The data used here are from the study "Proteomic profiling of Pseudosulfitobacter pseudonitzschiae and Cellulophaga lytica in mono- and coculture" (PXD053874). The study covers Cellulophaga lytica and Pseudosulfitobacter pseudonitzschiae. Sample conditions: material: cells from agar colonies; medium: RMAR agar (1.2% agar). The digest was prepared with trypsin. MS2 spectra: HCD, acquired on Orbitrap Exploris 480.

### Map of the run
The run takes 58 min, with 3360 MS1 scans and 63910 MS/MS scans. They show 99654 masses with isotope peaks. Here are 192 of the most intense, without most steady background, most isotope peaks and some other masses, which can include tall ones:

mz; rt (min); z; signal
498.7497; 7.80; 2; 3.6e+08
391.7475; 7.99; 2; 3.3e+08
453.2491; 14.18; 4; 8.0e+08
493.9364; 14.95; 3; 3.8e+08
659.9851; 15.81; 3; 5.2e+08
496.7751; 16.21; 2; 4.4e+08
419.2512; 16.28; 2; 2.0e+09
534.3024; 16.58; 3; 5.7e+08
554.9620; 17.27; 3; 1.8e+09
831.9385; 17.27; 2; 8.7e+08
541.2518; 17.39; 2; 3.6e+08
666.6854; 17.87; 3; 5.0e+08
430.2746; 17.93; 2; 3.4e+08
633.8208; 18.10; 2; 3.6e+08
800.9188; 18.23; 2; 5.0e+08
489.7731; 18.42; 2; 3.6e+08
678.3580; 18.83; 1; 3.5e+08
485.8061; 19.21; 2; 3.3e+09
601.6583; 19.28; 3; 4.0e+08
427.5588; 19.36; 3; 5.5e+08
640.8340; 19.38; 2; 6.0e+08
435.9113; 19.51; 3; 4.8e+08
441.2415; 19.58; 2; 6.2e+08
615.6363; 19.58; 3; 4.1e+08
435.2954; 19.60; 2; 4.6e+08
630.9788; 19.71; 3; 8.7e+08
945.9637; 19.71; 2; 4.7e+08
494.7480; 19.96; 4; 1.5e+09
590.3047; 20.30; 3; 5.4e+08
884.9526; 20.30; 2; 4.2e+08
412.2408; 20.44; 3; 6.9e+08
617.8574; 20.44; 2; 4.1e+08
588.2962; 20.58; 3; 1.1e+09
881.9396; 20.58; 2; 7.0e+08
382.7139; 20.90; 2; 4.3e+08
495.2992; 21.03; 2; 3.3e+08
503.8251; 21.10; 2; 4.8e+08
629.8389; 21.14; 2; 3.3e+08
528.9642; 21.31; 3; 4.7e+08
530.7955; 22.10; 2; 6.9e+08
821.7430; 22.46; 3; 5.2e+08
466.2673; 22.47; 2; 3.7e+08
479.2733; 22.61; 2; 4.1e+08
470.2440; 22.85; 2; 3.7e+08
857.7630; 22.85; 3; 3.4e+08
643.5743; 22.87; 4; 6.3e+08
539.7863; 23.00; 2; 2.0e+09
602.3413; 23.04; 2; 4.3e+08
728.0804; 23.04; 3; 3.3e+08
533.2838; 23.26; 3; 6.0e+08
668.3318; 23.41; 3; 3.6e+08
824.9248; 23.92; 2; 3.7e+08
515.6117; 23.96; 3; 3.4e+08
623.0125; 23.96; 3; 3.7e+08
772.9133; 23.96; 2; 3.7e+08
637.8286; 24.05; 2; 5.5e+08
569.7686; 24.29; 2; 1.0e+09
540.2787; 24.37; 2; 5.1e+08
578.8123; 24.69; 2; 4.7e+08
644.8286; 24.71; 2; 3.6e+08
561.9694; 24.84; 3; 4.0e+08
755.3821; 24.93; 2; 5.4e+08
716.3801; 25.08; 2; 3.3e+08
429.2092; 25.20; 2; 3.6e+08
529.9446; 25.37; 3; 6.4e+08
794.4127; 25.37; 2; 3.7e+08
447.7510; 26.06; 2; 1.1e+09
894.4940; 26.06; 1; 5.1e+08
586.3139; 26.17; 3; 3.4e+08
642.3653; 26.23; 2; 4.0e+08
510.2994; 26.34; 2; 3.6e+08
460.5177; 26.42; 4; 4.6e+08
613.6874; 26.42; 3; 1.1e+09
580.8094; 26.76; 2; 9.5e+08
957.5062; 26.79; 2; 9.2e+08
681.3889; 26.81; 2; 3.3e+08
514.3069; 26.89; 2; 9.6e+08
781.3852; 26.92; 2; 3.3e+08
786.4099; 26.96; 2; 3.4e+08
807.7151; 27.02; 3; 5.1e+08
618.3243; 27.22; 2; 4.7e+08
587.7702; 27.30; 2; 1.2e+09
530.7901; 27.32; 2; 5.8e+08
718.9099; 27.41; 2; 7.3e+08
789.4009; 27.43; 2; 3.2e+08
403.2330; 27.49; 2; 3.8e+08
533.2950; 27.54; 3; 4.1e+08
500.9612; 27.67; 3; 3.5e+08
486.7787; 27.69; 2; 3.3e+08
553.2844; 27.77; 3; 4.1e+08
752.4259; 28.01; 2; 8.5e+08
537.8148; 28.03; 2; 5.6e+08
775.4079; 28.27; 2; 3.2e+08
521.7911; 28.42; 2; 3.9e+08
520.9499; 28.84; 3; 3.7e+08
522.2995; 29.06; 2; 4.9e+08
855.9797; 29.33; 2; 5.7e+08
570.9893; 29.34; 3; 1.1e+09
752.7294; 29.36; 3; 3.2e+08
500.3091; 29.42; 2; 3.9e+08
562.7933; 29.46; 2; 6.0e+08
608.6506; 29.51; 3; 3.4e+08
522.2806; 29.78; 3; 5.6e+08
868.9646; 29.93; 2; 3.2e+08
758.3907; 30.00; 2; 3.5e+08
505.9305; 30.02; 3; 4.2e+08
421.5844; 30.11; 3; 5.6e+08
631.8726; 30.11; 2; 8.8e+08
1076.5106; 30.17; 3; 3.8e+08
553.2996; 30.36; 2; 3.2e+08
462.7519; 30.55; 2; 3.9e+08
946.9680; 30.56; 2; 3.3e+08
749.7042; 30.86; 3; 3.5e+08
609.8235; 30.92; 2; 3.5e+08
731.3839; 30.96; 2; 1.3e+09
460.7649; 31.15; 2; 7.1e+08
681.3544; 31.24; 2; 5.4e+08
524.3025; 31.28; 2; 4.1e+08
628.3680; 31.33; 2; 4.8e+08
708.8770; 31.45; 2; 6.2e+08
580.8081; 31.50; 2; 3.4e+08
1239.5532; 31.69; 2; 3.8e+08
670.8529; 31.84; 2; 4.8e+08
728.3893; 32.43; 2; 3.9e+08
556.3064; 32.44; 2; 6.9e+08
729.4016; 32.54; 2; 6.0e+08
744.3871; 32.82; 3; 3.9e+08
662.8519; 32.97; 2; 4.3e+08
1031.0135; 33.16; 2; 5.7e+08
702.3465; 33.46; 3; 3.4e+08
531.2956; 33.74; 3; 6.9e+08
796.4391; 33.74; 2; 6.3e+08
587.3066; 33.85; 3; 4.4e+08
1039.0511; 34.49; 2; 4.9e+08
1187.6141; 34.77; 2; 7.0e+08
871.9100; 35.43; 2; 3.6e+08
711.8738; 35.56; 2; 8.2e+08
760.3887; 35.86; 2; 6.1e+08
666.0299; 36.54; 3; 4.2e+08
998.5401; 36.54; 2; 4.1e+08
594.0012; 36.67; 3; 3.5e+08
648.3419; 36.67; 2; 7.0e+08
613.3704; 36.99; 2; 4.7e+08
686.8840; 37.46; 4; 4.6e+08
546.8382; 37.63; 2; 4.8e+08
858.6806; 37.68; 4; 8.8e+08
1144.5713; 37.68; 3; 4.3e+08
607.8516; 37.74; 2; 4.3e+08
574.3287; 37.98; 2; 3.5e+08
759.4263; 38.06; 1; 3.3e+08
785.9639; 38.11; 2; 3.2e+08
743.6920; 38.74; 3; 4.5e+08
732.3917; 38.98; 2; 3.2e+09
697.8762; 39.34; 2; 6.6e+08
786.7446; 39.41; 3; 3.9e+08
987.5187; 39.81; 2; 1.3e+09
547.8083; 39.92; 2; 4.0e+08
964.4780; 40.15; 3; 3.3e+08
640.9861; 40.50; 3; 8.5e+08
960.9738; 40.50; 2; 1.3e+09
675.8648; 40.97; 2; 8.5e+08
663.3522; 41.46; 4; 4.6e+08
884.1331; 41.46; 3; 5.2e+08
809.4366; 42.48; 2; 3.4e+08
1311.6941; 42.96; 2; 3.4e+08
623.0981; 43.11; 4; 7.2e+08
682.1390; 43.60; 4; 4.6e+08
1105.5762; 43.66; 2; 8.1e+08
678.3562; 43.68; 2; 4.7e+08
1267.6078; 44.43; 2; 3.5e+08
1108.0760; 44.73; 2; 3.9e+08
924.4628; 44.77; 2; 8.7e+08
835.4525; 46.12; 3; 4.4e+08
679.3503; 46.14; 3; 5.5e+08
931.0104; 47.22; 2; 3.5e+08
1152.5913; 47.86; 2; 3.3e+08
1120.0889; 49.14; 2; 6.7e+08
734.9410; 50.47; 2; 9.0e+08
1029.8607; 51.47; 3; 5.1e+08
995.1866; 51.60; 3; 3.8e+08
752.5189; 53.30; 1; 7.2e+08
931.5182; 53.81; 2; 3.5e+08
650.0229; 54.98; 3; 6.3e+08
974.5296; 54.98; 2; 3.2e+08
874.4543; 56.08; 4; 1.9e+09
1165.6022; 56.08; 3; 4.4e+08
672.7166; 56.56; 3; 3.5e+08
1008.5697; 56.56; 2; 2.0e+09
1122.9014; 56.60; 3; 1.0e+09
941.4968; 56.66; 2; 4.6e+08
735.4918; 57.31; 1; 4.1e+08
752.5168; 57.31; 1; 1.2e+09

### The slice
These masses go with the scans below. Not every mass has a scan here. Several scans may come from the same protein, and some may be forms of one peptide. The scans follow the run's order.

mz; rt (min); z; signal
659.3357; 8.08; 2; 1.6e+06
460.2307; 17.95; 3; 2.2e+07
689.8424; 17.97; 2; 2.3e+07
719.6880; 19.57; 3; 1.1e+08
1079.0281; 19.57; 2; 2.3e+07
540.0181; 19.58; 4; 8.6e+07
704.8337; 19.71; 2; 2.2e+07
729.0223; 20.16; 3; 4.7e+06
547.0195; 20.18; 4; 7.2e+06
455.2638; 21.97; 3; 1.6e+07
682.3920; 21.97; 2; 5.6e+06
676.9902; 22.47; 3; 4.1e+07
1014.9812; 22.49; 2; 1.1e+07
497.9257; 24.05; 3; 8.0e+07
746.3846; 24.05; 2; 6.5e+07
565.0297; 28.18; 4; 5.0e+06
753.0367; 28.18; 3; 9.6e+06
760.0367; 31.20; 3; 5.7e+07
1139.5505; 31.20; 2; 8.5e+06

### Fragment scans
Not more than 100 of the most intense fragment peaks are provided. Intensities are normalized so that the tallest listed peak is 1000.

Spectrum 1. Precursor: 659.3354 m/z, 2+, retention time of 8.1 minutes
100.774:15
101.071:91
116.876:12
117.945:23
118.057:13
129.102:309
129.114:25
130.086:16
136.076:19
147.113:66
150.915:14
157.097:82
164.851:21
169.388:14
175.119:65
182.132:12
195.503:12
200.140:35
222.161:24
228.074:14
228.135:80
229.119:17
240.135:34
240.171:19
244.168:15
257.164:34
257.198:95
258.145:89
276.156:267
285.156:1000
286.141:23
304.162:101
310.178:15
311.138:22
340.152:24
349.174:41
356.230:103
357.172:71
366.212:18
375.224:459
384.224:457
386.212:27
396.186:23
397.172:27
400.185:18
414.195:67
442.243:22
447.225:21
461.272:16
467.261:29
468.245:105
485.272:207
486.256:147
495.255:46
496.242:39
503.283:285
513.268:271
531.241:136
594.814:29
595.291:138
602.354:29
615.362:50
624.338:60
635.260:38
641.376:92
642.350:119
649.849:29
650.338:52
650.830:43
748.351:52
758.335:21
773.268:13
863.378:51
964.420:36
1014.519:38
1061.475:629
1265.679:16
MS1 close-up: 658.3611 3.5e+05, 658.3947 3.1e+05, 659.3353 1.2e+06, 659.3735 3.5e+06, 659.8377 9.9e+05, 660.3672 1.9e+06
ID: KKPTDLSEDER
Probability: 0.99
Alternatives: none in contention
Ions assigned: 129.114 = Imm-R; 175.119 = y1; 240.171 = b2-NH3; 257.198 = b2; 304.162 = y2; 531.241 = y9²⁺; 595.291 = y10²⁺; 635.260 = y5; 650.338 = precursor-H2O²⁺; 650.830 = precursor-NH3²⁺; 748.351 = y6; 863.378 = y7; 964.420 = y8; 1014.519 = b9; 1061.475 = y9

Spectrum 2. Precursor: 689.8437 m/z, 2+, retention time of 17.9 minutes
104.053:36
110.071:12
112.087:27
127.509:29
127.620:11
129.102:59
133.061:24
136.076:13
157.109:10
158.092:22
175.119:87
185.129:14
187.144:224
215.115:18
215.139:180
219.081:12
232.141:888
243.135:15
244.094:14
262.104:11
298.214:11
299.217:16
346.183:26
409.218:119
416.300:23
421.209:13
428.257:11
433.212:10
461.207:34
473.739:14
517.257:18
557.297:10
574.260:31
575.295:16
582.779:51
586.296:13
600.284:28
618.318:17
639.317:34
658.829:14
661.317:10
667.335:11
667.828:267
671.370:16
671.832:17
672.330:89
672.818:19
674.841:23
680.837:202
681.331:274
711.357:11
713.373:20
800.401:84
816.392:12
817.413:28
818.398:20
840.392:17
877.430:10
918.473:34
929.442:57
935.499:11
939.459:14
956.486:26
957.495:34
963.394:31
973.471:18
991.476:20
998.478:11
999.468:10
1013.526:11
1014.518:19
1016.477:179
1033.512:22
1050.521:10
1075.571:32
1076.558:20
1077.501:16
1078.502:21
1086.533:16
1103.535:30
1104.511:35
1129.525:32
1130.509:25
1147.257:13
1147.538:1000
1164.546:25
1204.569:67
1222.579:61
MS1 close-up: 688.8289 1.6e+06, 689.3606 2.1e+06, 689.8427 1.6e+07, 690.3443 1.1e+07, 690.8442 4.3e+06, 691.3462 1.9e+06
ID: TLMSESLRNDGR
Probability: 0.99
Alternatives: none in contention
Ions assigned: 104.053 = Imm-M; 112.087 = Imm-R-NH3; 157.109 = y1-H2O; 158.092 = y1-NH3; 175.119 = y1; 187.144 = a2; 215.115 = y2-NH3; 215.139 = b2; 219.081 = internal-MS; 232.141 = y2; 346.183 = b3; 409.218 = y7²⁺; 433.212 = b4; 461.207 = y4; 473.739 = y8²⁺; 517.257 = y9²⁺; 574.260 = y10-NH3²⁺; 582.779 = y10²⁺; 600.284 = y5-NH3; 639.317 = y11²⁺; 680.837 = precursor-H2O²⁺; 681.331 = precursor-NH3²⁺; 713.373 = y6-NH3; 800.401 = y7-NH3; 918.473 = b8; 929.442 = y8-NH3; 1016.477 = y9-NH3; 1033.512 = y9; 1129.525 = b10-H2O; 1130.509 = b10-NH3; 1147.538 = b10; 1164.546 = y10; 1204.569 = b11

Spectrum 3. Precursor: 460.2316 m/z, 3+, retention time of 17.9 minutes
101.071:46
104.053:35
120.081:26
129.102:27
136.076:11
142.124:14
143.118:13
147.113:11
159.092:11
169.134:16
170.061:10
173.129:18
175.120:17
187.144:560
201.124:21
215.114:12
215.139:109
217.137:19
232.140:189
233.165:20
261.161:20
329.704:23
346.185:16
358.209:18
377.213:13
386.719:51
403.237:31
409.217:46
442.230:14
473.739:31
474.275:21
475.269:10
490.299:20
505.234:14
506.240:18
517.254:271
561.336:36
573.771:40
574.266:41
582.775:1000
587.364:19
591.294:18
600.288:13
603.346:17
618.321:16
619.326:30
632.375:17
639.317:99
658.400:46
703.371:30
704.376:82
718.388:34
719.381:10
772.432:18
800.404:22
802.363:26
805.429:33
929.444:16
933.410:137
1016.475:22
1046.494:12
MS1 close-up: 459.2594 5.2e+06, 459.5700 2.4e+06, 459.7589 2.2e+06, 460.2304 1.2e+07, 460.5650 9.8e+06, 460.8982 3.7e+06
Same neutral mass as scan 2, at another charge and at about the same time. Recurring here: scan 2's b2, y1, y2, y7²⁺, y8²⁺, y9²⁺, y10²⁺ and y11²⁺.
ID: TLMSESLRNDGR
Probability: 0.99
Alternatives: none in contention
Ions assigned: 104.053 = Imm-M; 173.129 = internal-SL-CO; 175.120 = y1; 187.144 = a2; 201.124 = internal-SL; 215.114 = y2-NH3; 215.139 = b2; 232.140 = y2; 409.217 = y7²⁺; 473.739 = y8²⁺; 517.254 = y9²⁺; 573.771 = y10-H2O²⁺; 582.775 = y10²⁺; 600.288 = y5-NH3; 639.317 = y11²⁺; 800.404 = y7-NH3; 929.444 = y8-NH3; 1016.475 = y9-NH3

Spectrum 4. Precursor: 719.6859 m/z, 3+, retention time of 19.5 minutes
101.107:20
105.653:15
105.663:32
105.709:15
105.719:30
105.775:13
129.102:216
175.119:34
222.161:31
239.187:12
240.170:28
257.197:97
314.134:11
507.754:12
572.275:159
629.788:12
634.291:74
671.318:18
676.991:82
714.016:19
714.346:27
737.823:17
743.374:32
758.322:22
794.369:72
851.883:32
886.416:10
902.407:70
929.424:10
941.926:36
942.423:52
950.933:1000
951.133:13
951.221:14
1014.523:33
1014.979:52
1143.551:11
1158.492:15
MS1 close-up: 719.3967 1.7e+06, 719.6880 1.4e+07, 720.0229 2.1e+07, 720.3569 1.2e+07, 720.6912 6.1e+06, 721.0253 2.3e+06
Against scan 1, the neutral mass is about 839.38 Da heavier. Recurring here: that scan's b2 and y1. Moved by the same mass, divided by the ion's charge: scan 1's y9²⁺ to 950.933 (y15²⁺ here), y10²⁺ to 1014.979 (y16²⁺ here).
ID: KKPTDLSEDERDYYLER
Probability: 0.99
Alternatives: none in contention
Ions assigned: 101.107 = a1; 129.102 = b2²⁺; 175.119 = y1; 239.187 = b2-H2O; 240.170 = b2-NH3; 257.197 = b2; 314.134 = internal-PTD; 507.754 = b9²⁺; 572.275 = b10²⁺; 629.788 = y9²⁺; 634.291 = y15³⁺; 676.991 = y16³⁺; 714.016 = precursor-NH3³⁺; 714.346 = precursor-NH3³⁺+i; 737.823 = y11²⁺; 743.374 = y5; 794.369 = y12²⁺; 851.883 = y13²⁺; 902.407 = y14²⁺; 941.926 = y15-H2O²⁺; 942.423 = y15-NH3²⁺; 950.933 = y15²⁺; 1014.979 = y16²⁺; 1143.551 = b10

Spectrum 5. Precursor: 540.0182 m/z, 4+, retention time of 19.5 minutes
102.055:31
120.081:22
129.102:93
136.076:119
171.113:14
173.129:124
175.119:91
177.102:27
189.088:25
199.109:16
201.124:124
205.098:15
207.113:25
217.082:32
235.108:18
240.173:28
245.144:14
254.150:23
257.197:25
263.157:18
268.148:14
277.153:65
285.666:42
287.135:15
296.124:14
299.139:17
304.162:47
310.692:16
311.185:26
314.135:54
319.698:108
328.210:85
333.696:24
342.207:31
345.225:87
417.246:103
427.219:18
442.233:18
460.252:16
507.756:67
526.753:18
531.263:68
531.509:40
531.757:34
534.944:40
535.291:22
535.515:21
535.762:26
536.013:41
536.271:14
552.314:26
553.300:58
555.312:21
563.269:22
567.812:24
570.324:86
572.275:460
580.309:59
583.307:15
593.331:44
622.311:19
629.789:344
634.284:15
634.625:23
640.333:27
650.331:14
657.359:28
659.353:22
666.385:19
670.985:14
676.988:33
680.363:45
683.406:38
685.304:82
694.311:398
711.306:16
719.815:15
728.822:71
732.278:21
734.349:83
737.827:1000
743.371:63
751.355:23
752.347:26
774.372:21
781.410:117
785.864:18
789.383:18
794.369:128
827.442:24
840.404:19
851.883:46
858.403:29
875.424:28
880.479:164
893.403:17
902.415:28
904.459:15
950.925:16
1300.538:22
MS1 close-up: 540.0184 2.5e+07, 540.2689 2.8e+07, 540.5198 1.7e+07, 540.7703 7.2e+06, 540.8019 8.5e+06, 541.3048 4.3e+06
The same neutral mass as scan 4, at another charge and at about the same time. Shared peaks include scan 4's y9²⁺, y11²⁺, y12²⁺, y13²⁺, y14²⁺, y15²⁺, y15³⁺ and y16³⁺.
ID: KKPTDLSEDERDYYLER
Probability: 0.99
Alternatives: none in contention
Ions assigned: 102.055 = Imm-E; 129.102 = b2²⁺; 136.076 = Imm-Y; 171.113 = internal-PT-CO; 175.119 = y1; 189.088 = internal-TD-CO; 199.109 = internal-PT; 217.082 = internal-TD; 240.173 = b2-NH3; 257.197 = b2; 277.153 = b5-NH3²⁺; 285.666 = b5²⁺; 287.135 = y2-NH3; 296.124 = internal-PTD-H2O; 304.162 = y2; 314.135 = internal-PTD; 333.696 = b6-NH3²⁺; 342.207 = b6²⁺; 417.246 = y3; 427.219 = internal-PTDL; 442.233 = internal-KPTD; 507.756 = b9²⁺; 535.515 = precursor-H2O⁴⁺; 535.762 = precursor-NH3⁴⁺; 536.013 = precursor-NH3⁴⁺+i; 552.314 = b5-H2O; 553.300 = b5-NH3; 563.269 = b10-H2O²⁺; 570.324 = b5; 572.275 = b10²⁺; 580.309 = y4; 629.789 = y9²⁺; 634.284 = y15³⁺; 634.625 = y15³⁺+i; 650.331 = b11²⁺; 666.385 = b6-NH3; 676.988 = y16³⁺; 683.406 = b6; 685.304 = y10-H2O²⁺; 694.311 = y10²⁺; 728.822 = y11-H2O²⁺; 737.827 = y11²⁺; 743.371 = y5; 789.383 = b13²⁺; 794.369 = y12²⁺; 851.883 = y13²⁺; 858.403 = y6; 893.403 = y14-H2O²⁺; 902.415 = y14²⁺; 950.925 = y15²⁺
Another precursor seems to contribute: SIVTSPSYVK, 2+, precursor 540.80. Ions: 201.124 = b2; 593.331 = y5; 680.363 = y6; 781.410 = y7; 880.479 = y8

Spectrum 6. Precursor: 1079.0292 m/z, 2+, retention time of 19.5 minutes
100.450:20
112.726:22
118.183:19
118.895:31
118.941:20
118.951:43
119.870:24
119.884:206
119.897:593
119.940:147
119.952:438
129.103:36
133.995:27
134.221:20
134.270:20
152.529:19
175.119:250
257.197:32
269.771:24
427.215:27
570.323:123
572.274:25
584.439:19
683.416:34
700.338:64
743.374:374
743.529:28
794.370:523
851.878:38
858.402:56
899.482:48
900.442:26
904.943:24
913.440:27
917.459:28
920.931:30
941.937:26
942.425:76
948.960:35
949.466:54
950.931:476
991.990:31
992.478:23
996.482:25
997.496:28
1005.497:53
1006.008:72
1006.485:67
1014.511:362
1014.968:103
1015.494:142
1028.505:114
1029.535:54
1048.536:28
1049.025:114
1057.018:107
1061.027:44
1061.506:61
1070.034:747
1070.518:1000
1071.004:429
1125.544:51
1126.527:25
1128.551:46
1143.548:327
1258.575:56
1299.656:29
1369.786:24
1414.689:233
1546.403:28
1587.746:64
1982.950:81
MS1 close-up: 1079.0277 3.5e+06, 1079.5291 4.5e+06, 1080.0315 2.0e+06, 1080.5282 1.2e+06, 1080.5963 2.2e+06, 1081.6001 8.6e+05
Same neutral mass as scan 5, at another charge and at about the same time. Shared peaks include that scan's b6, b10²⁺, y1, y5, y6, y12²⁺, y13²⁺ and y15²⁺.
ID: KKPTDLSEDERDYYLER
Probability: 0.99
Alternatives: none in contention
Ions assigned: 175.119 = y1; 257.197 = b2; 570.323 = b5; 572.274 = b10²⁺; 683.416 = b6; 743.374 = y5; 794.370 = y12²⁺; 851.878 = y13²⁺; 858.402 = y6; 899.482 = b8; 941.937 = y15-H2O²⁺; 942.425 = y15-NH3²⁺; 950.931 = y15²⁺; 991.990 = b16²⁺; 996.482 = b9-H2O; 997.496 = b9-NH3; 1006.485 = y16-NH3²⁺; 1014.511 = b9; 1014.968 = y16²⁺; 1070.034 = precursor-H2O²⁺; 1070.518 = precursor-NH3²⁺; 1125.544 = b10-H2O; 1126.527 = b10-NH3; 1143.548 = b10; 1258.575 = y9; 1299.656 = b11; 1414.689 = b12; 1587.746 = y12; 1982.950 = b16

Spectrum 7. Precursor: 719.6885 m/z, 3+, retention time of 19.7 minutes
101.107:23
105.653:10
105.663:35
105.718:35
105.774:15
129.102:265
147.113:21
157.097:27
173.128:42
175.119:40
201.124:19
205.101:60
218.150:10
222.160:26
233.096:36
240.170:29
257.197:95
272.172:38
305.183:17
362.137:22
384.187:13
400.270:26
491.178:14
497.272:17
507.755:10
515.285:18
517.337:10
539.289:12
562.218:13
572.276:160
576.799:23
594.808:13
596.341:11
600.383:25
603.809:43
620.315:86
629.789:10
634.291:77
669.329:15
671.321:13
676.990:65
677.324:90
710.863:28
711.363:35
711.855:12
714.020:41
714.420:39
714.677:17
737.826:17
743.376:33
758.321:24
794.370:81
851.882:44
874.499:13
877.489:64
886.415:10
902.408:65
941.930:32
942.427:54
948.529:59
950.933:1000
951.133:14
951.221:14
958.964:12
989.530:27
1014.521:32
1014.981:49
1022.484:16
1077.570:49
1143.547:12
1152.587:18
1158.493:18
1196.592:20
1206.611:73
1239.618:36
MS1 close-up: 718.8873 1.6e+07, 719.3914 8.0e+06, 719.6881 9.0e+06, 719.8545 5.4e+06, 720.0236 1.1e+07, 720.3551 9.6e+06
The same neutral mass as scan 5, at another charge and at about the same time. The peaks in common include that scan's y9²⁺, y11²⁺, y12²⁺, y13²⁺, y14²⁺, y15²⁺, y15³⁺ and y16³⁺.
ID: KKPTDLSEDERDYYLER
Probability: 0.99
Alternatives: none in contention
Ions assigned: 101.107 = a1; 129.102 = b2²⁺; 173.128 = internal-LS-CO; 175.119 = y1; 201.124 = internal-LS; 240.170 = b2-NH3; 257.197 = b2; 507.755 = b9²⁺; 572.276 = b10²⁺; 629.789 = y9²⁺; 634.291 = y15³⁺; 676.990 = y16³⁺; 677.324 = y16³⁺+i; 737.826 = y11²⁺; 743.376 = y5; 794.370 = y12²⁺; 851.882 = y13²⁺; 902.408 = y14²⁺; 941.930 = y15-H2O²⁺; 942.427 = y15-NH3²⁺; 950.933 = y15²⁺; 1014.521 = b9; 1014.981 = y16²⁺; 1143.547 = b10
Another precursor seems to contribute: TMEEAYNSIKPR, 2+, precursor 719.85. Ions: 233.096 = b2; 272.172 = y2; 362.137 = b3; 400.270 = y3; 491.178 = b4; 562.218 = b5; 600.383 = y5; 877.489 = y7; 948.529 = y8; 1077.570 = y9; 1206.611 = y10

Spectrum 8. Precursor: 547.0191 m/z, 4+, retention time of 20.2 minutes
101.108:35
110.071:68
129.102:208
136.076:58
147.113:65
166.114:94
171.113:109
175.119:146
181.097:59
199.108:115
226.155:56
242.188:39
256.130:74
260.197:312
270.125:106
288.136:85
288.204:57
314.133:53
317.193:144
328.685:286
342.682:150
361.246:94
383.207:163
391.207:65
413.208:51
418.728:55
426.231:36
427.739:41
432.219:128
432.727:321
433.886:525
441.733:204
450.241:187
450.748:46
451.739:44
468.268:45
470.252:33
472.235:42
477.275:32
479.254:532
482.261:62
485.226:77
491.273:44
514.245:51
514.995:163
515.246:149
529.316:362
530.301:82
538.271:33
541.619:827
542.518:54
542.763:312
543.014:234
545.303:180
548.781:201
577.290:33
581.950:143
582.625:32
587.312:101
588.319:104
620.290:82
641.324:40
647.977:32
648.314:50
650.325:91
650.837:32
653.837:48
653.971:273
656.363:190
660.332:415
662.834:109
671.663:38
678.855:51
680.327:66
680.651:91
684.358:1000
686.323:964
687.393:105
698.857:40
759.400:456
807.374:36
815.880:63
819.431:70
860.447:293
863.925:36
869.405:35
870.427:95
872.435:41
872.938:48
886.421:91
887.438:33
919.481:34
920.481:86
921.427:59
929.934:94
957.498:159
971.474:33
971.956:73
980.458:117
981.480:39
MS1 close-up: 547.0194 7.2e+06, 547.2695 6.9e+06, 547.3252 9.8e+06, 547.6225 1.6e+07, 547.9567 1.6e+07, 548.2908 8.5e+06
ID: KPTDLSEDERDYYLERR
Probability: 0.99
Alternatives: none in contention
Ions assigned: 101.108 = a1; 136.076 = Imm-Y; 166.114 = y2²⁺; 175.119 = y1; 226.155 = b2; 314.133 = internal-PTD; 433.886 = y9³⁺; 441.733 = y6-NH3²⁺; 450.241 = y6²⁺; 472.235 = y10³⁺; 514.995 = y16⁴⁺; 515.246 = y11³⁺; 542.518 = precursor-H2O⁴⁺; 542.763 = precursor-NH3⁴⁺; 543.014 = precursor-NH3⁴⁺+i; 577.290 = y8-NH3²⁺; 581.950 = y13³⁺; 620.290 = y14³⁺; 641.324 = y9-H2O²⁺; 650.325 = y9²⁺; 653.971 = y15³⁺; 686.323 = y16³⁺; 807.374 = y12-NH3²⁺; 815.880 = y12²⁺; 886.421 = b8; 921.427 = y14-NH3²⁺; 929.934 = y14²⁺; 971.956 = y15-NH3²⁺; 980.458 = y15²⁺
Another precursor seems to contribute: GGLRYHPTVDIDAAR, 3+, precursor 547.62. Ions: 317.193 = y3; 432.219 = y4; 545.303 = y5; 660.332 = y6; 684.358 = b6; 759.400 = y7; 860.447 = y8; 957.498 = y9

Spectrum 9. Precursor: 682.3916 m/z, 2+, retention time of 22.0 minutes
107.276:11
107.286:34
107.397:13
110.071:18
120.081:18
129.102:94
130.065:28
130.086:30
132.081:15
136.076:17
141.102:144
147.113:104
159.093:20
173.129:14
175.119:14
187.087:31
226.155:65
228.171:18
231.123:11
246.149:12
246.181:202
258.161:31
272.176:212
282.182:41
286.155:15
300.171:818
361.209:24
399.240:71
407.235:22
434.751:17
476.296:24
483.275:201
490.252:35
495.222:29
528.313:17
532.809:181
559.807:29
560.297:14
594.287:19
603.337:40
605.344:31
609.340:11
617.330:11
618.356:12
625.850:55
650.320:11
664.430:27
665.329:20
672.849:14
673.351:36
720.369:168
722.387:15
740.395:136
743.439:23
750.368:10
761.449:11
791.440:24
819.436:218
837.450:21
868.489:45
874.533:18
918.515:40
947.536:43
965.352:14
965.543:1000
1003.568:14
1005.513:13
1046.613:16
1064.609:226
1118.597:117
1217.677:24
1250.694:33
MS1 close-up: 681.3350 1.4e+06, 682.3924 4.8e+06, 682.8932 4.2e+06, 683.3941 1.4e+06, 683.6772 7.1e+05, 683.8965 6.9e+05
ID: IWVPKHIEDVK
Probability: 0.99
Alternatives: none in contention
Ions assigned: 110.071 = Imm-H; 129.102 = y1-H2O; 130.086 = y1-NH3; 147.113 = y1; 159.093 = Imm-W; 226.155 = internal-PK; 228.171 = y2-H2O; 246.181 = y2; 258.161 = internal-WV-CO; 272.176 = a2; 286.155 = internal-WV; 300.171 = b2; 361.209 = y3; 399.240 = b3; 434.751 = y7²⁺; 476.296 = internal-PKHI; 483.275 = y8²⁺; 490.252 = y4; 495.222 = internal-HIED; 532.809 = y9²⁺; 559.807 = b9²⁺; 603.337 = y5; 605.344 = internal-PKHIE; 609.340 = b10²⁺; 617.330 = y10-NH3²⁺; 625.850 = y10²⁺; 720.369 = internal-PKHIED; 722.387 = y6-H2O; 740.395 = y6; 743.439 = b6-H2O; 761.449 = b6; 868.489 = y7; 874.533 = b7; 947.536 = y8-H2O; 965.543 = y8; 1003.568 = b8; 1064.609 = y9; 1118.597 = b9; 1217.677 = b10; 1250.694 = y10

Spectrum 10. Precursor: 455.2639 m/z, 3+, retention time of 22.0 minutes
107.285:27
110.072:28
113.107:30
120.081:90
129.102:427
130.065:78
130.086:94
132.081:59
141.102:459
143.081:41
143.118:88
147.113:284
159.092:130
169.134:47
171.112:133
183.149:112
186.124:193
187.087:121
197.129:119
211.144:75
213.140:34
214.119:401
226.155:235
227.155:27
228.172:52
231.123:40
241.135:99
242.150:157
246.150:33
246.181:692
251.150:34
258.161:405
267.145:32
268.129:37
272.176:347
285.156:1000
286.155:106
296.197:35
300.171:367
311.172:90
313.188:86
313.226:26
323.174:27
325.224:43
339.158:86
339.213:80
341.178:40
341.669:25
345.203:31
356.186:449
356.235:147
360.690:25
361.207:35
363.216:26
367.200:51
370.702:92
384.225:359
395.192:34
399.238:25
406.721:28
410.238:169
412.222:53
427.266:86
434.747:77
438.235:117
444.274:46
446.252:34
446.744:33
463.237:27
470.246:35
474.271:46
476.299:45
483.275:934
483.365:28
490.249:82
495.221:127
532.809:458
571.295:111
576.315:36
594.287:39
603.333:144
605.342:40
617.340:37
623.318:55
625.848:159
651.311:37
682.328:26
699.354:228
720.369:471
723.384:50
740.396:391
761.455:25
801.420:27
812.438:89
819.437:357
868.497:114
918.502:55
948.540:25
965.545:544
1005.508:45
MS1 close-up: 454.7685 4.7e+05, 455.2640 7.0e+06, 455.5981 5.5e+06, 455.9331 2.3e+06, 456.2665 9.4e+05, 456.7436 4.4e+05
Same neutral mass as scan 9, at another charge and at about the same time. Recurring here: scan 9's y5, y6, y7, y7²⁺, y8, y8²⁺, y9²⁺ and y10²⁺.
ID: IWVPKHIEDVK
Probability: 0.99
Alternatives: none in contention
Ions assigned: 110.072 = Imm-H; 129.102 = y1-H2O; 130.086 = y1-NH3; 147.113 = y1; 159.092 = Imm-W; 228.172 = y2-H2O; 246.181 = y2; 272.176 = a2; 300.171 = b2; 325.224 = internal-VPK; 361.207 = y3; 363.216 = internal-PKH; 370.702 = y6²⁺; 399.238 = b3; 434.747 = y7²⁺; 474.271 = y8-H2O²⁺; 476.299 = internal-PKHI; 483.275 = y8²⁺; 490.249 = y4; 495.221 = internal-HIED; 532.809 = y9²⁺; 603.333 = y5; 605.342 = internal-PKHIE; 617.340 = y10-NH3²⁺; 625.848 = y10²⁺; 720.369 = internal-PKHIED; 740.396 = y6; 761.455 = b6; 868.497 = y7; 965.545 = y8

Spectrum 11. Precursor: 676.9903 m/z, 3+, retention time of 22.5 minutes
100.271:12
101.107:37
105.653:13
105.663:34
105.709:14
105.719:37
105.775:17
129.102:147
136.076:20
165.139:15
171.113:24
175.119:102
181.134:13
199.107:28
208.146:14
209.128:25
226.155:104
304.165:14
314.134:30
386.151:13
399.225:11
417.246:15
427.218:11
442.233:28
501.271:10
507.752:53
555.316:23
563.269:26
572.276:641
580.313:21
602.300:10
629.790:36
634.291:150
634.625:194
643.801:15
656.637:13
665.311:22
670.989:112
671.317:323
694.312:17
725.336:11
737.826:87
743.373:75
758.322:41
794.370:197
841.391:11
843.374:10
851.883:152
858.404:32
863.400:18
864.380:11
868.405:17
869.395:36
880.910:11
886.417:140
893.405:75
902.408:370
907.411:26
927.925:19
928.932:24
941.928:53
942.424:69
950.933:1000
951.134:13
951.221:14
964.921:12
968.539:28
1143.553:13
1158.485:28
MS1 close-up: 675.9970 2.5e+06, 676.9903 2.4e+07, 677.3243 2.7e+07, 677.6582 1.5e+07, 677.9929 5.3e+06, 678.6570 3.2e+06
Relative to scan 4, this peptide measures about 128.09 Da lighter. Shared peaks include scan 4's y5, y9²⁺, y11²⁺, y12²⁺, y13²⁺, y14²⁺, y15²⁺ and y15³⁺.
ID: KPTDLSEDERDYYLER
Probability: 0.99
Alternatives: none in contention
Ions assigned: 101.107 = a1; 136.076 = Imm-Y; 171.113 = internal-PT-CO; 175.119 = y1; 199.107 = internal-PT; 208.146 = b2-H2O; 209.128 = y3²⁺; 226.155 = b2; 304.165 = y2; 314.134 = internal-PTD; 417.246 = y3; 427.218 = internal-PTDL; 442.233 = b4; 507.752 = y7²⁺; 555.316 = b5; 563.269 = y8-H2O²⁺; 572.276 = y8²⁺; 580.313 = y4; 629.790 = y9²⁺; 634.291 = y15³⁺; 634.625 = y15³⁺+i; 643.801 = b11²⁺; 670.989 = precursor-H2O³⁺; 671.317 = precursor-NH3³⁺; 694.312 = y10²⁺; 725.336 = b12²⁺; 737.826 = y11²⁺; 743.373 = y5; 794.370 = y12²⁺; 843.374 = y13-NH3²⁺; 851.883 = y13²⁺; 858.404 = y6; 863.400 = b14²⁺; 868.405 = b8-H2O; 869.395 = b8-NH3; 886.417 = b8; 893.405 = y14-H2O²⁺; 902.408 = y14²⁺; 927.925 = b15²⁺; 941.928 = y15-H2O²⁺; 942.424 = y15-NH3²⁺; 950.933 = y15²⁺; 1143.553 = y8

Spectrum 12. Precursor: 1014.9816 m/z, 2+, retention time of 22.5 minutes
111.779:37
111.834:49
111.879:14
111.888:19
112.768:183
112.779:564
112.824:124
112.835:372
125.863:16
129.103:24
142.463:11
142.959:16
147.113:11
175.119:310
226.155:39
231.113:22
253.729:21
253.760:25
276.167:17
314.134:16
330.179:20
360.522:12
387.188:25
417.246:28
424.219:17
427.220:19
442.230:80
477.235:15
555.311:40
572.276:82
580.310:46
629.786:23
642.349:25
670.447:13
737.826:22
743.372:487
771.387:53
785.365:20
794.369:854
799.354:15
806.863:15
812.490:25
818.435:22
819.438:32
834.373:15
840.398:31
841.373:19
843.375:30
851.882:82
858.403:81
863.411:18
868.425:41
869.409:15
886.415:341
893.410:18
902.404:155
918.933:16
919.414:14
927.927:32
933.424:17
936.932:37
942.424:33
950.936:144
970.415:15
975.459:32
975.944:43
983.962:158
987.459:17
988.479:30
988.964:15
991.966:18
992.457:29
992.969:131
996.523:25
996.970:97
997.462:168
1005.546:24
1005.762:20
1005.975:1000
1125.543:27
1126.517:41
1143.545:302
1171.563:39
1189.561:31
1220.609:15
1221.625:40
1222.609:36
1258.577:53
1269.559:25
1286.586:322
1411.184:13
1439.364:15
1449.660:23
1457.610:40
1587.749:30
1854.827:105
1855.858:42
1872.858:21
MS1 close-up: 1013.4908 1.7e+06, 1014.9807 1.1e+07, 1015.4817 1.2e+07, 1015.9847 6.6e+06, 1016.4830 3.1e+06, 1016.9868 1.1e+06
Same neutral mass as scan 11, at another charge and at about the same time. Recurring here: scan 11's y8, y8²⁺, y9²⁺, y11²⁺, y12²⁺, y13²⁺, y14²⁺ and y15²⁺.
ID: KPTDLSEDERDYYLER
Probability: 0.99
Alternatives: none in contention
Ions assigned: 175.119 = y1; 226.155 = b2; 314.134 = internal-PTD; 417.246 = y3; 424.219 = b4-H2O; 427.220 = internal-PTDL; 442.230 = b4; 555.311 = b5; 572.276 = y8²⁺; 580.310 = y4; 629.786 = y9²⁺; 642.349 = b6; 737.826 = y11²⁺; 743.372 = y5; 771.387 = b7; 785.365 = y12-H2O²⁺; 794.369 = y12²⁺; 806.863 = b13²⁺; 840.398 = y6-H2O; 841.373 = y6-NH3; 843.375 = y13-NH3²⁺; 851.882 = y13²⁺; 858.403 = y6; 863.411 = b14²⁺; 886.415 = b8; 893.410 = y14-H2O²⁺; 902.404 = y14²⁺; 919.414 = b15-NH3²⁺; 927.927 = b15²⁺; 942.424 = y15-NH3²⁺; 950.936 = y15²⁺; 997.462 = b9-H2O; 1005.975 = precursor-H2O²⁺; 1125.543 = y8-H2O; 1126.517 = y8-NH3; 1143.545 = y8; 1171.563 = b10; 1258.577 = y9; 1269.559 = b11-NH3; 1286.586 = b11; 1449.660 = b12; 1457.610 = y11-NH3; 1587.749 = y12; 1854.827 = b15

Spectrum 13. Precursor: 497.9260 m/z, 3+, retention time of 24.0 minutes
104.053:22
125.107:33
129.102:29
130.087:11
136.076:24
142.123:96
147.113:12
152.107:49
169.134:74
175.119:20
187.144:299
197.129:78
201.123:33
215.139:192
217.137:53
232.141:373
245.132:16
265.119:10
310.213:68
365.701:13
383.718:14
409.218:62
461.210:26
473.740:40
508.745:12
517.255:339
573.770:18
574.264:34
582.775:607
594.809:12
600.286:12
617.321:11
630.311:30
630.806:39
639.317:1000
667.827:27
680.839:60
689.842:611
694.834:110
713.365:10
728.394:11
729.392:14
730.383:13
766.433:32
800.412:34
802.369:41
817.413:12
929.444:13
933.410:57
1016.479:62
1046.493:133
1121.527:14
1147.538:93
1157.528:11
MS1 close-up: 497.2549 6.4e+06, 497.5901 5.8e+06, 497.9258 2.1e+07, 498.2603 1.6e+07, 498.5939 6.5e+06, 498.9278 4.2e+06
Against scan 3, this peptide measures about 113.08 Da heavier. Shared peaks include scan 3's y1, y2, y7²⁺, y8²⁺, y9²⁺, y10²⁺ and y11²⁺.
ID: LTLMSESLRNDGR
Probability: 0.99
Alternatives: none in contention
Ions assigned: 104.053 = Imm-M; 175.119 = y1; 187.144 = a2; 197.129 = b2-H2O; 201.123 = internal-SL; 215.139 = b2; 217.137 = internal-LM-CO; 232.141 = y2; 245.132 = internal-LM; 310.213 = b3-H2O; 365.701 = y6²⁺; 409.218 = y7²⁺; 461.210 = y4; 473.740 = y8²⁺; 508.745 = y9-NH3²⁺; 517.255 = y9²⁺; 573.770 = y10-H2O²⁺; 574.264 = y10-NH3²⁺; 582.775 = y10²⁺; 600.286 = y5-NH3; 630.311 = y11-H2O²⁺; 639.317 = y11²⁺; 680.839 = y12-H2O²⁺; 689.842 = y12²⁺; 713.365 = y6-NH3; 929.444 = y8-NH3; 1016.479 = y9-NH3

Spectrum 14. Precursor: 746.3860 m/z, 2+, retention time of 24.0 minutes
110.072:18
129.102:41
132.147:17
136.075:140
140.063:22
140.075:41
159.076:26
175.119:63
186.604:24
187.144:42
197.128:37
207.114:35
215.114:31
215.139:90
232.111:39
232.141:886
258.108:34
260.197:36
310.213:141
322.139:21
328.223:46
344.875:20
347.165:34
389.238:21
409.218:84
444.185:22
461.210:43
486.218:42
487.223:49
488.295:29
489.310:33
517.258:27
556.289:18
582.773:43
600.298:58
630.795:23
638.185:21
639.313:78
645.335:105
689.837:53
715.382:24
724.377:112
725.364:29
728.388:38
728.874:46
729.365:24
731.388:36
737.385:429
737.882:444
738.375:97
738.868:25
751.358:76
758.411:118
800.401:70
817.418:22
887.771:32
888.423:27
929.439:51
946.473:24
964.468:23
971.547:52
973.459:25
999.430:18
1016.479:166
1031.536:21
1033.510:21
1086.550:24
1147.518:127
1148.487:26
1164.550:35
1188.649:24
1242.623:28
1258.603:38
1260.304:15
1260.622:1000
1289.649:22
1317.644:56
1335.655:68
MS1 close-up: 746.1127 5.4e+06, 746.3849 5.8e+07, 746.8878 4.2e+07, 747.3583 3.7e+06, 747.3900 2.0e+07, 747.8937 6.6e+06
Same neutral mass as scan 13, in a different charge state and at about the same time. Recurring here: that scan's y1, y2, y4, y7²⁺, y9²⁺, y10²⁺, y11²⁺ and y12²⁺.
ID: LTLMSESLRNDGR
Probability: 0.99
Alternatives: none in contention
Ions assigned: 175.119 = y1; 187.144 = a2; 197.128 = b2-H2O; 215.114 = y2-NH3; 215.139 = b2; 232.141 = y2; 310.213 = b3-H2O; 328.223 = b3; 347.165 = y3; 409.218 = y7²⁺; 444.185 = y4-NH3; 461.210 = y4; 517.258 = y9²⁺; 582.773 = y10²⁺; 630.795 = y11-NH3²⁺; 639.313 = y11²⁺; 689.837 = y12²⁺; 737.385 = precursor-H2O²⁺; 737.882 = precursor-NH3²⁺; 800.401 = y7-NH3; 817.418 = y7; 929.439 = y8-NH3; 946.473 = y8; 1016.479 = y9-NH3; 1031.536 = b9; 1033.510 = y9; 1147.518 = y10-NH3; 1164.550 = y10; 1242.623 = b11-H2O; 1260.622 = b11; 1289.649 = a12; 1317.644 = b12
Another precursor seems to contribute: YAGDDNVLGEANVR, 2+, precursor 746.85. Ions: 645.335 = y6; 758.411 = y7; 1086.550 = y10; 1258.603 = y12

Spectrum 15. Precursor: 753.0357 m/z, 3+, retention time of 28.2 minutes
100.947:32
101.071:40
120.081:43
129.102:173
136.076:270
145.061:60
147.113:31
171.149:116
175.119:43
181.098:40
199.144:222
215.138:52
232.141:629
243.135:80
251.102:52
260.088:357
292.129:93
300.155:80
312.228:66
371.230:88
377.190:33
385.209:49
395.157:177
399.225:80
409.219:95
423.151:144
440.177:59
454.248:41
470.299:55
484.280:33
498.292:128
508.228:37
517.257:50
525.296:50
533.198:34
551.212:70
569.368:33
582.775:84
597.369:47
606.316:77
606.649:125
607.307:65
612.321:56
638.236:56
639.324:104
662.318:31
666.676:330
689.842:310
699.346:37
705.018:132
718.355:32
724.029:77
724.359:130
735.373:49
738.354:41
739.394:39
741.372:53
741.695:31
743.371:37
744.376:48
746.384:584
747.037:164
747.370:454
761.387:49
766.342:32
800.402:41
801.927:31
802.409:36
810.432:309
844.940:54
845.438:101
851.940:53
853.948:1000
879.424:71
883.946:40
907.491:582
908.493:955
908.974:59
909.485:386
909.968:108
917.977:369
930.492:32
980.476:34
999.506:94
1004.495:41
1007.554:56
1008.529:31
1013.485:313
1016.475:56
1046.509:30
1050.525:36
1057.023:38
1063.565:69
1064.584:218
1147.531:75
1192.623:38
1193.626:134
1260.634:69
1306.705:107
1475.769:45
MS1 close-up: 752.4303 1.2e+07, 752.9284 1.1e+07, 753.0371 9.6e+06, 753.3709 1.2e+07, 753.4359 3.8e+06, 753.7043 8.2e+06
Relative to scan 14, this peptide measures about 765.33 Da heavier. Shared peaks include that scan's y1, y2, y7²⁺, y9²⁺, y10²⁺, y11²⁺ and y12²⁺. Shifted by that mass: that scan's b2 to 980.476 (b9 here).
ID: SGDYQSKLTLMSESLRNDGR
Probability: 0.99
Alternatives: none in contention
Ions assigned: 101.071 = Imm-Q; 136.076 = Imm-Y; 145.061 = b2; 175.119 = y1; 215.138 = internal-LT; 232.141 = y2; 260.088 = b3; 292.129 = internal-YQ; 300.155 = y5-H2O²⁺; 395.157 = a4; 409.219 = y7²⁺; 423.151 = b4; 517.257 = y9²⁺; 533.198 = b5-H2O; 551.212 = b5; 582.775 = y10²⁺; 638.236 = b6; 639.324 = y11²⁺; 666.676 = y17³⁺; 689.842 = y12²⁺; 705.018 = y18³⁺; 724.029 = y19³⁺; 724.359 = y19³⁺+i; 746.384 = y13²⁺; 747.037 = precursor-H2O³⁺; 747.370 = precursor-NH3³⁺; 766.342 = b7; 800.402 = y7-NH3; 801.927 = y14-NH3²⁺; 810.432 = y14²⁺; 844.940 = y15-H2O²⁺; 845.438 = y15-NH3²⁺; 853.948 = y15²⁺; 879.424 = b8; 908.974 = y16-H2O²⁺; 917.977 = y16²⁺; 980.476 = b9; 999.506 = y17²⁺; 1013.485 = b18²⁺; 1016.475 = y9-NH3; 1057.023 = y18²⁺; 1147.531 = y10-NH3

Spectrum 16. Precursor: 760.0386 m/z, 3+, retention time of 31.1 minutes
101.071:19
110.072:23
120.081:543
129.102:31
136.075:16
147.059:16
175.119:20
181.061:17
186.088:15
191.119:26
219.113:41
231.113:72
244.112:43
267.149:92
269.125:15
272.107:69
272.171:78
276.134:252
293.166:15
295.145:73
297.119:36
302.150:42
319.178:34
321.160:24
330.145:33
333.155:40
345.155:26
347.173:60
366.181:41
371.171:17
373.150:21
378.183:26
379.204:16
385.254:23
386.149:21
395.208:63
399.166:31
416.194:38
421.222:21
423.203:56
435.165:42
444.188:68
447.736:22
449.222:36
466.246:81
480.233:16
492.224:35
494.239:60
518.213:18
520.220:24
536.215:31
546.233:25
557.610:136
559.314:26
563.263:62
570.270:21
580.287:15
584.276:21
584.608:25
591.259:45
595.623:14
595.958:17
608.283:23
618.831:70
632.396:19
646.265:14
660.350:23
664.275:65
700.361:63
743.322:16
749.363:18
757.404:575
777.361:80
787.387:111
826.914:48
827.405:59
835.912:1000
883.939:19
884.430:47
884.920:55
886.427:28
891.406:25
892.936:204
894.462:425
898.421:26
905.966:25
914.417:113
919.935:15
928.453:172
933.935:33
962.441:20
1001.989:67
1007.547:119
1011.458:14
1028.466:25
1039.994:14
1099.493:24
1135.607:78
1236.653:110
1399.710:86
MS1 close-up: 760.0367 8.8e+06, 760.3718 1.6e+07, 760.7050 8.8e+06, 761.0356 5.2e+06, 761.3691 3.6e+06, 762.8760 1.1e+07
ID: GAFFANPC[+71.0371]YTQIHPTC[+71.0371]IPR
Probability: 0.90
Alternatives: none in contention
Ions assigned: 101.071 = a2; 110.072 = Imm-H; 120.081 = Imm-F; 136.075 = Imm-Y; 175.119 = y1; 186.088 = internal-AN; 191.119 = internal-AF-CO; 219.113 = internal-AF; 244.112 = internal-PC[+71.0371]-CO; 267.149 = internal-FF-CO; 272.107 = internal-PC[+71.0371]; 272.171 = y2; 276.134 = b3; 295.145 = internal-FF; 333.155 = internal-FAN; 366.181 = internal-AFF; 379.204 = y6²⁺; 385.254 = y3; 386.149 = internal-NPC[+71.0371]; 395.208 = a4; 423.203 = b4; 447.736 = y7²⁺; 466.246 = a5; 494.239 = b5; 536.215 = internal-PC[+71.0371]YT; 580.287 = a6; 591.259 = b6-NH3; 608.283 = b6; 618.831 = y10²⁺; 660.350 = y5; 664.275 = internal-PC[+71.0371]YTQ; 700.361 = y11²⁺; 757.404 = y6; 777.361 = internal-PC[+71.0371]YTQI; 787.387 = y12²⁺; 826.914 = y13-H2O²⁺; 827.405 = y13-NH3²⁺; 835.912 = y13²⁺; 892.936 = y14²⁺; 894.462 = y7; 919.935 = y15-NH3²⁺; 928.453 = y15²⁺; 1001.989 = y16²⁺; 1007.547 = y8; 1135.607 = y9; 1236.653 = y10; 1399.710 = y11

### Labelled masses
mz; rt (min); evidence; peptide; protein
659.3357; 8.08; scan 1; KKPTDLSEDER; succinate dehydrogenase (F0RHX0)
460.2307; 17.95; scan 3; TLMSESLRNDGR; succinate dehydrogenase (F0RHX0)
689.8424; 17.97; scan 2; TLMSESLRNDGR; succinate dehydrogenase (F0RHX0)
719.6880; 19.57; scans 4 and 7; KKPTDLSEDERDYYLER; succinate dehydrogenase (F0RHX0)
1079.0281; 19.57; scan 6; KKPTDLSEDERDYYLER; succinate dehydrogenase (F0RHX0)
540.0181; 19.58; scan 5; KKPTDLSEDERDYYLER; succinate dehydrogenase (F0RHX0)
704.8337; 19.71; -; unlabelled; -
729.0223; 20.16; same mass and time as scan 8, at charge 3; KPTDLSEDERDYYLERR; succinate dehydrogenase (F0RHX0)
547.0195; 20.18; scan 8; KPTDLSEDERDYYLERR; succinate dehydrogenase (F0RHX0)
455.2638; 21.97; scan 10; IWVPKHIEDVK; succinate dehydrogenase (F0RHX0)
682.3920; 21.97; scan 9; IWVPKHIEDVK; succinate dehydrogenase (F0RHX0)
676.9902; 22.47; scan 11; KPTDLSEDERDYYLER; succinate dehydrogenase (F0RHX0)
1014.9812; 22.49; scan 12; KPTDLSEDERDYYLER; succinate dehydrogenase (F0RHX0)
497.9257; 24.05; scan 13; LTLMSESLRNDGR; succinate dehydrogenase (F0RHX0)
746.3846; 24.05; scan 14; LTLMSESLRNDGR; succinate dehydrogenase (F0RHX0)
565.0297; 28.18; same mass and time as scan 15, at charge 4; SGDYQSKLTLMSESLRNDGR; succinate dehydrogenase (F0RHX0)
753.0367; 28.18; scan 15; SGDYQSKLTLMSESLRNDGR; succinate dehydrogenase (F0RHX0)
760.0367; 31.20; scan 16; GAFFANPC[+71.0371]YTQIHPTC[+71.0371]IPR; succinate dehydrogenase (F0RHX0)
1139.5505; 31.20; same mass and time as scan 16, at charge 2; GAFFANPC[+71.0371]YTQIHPTC[+71.0371]IPR; succinate dehydrogenase (F0RHX0)

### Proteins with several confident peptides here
- Scans 1, 2, 3, 4, 5, 6, 7, 8, 9, 10, 11, 12, 13, 14, 15 and 16: 9 peptides of succinate dehydrogenase (Celly_1407, F0RHX0). These scans cover residues 255-304 and 311-328 of its 671 residues.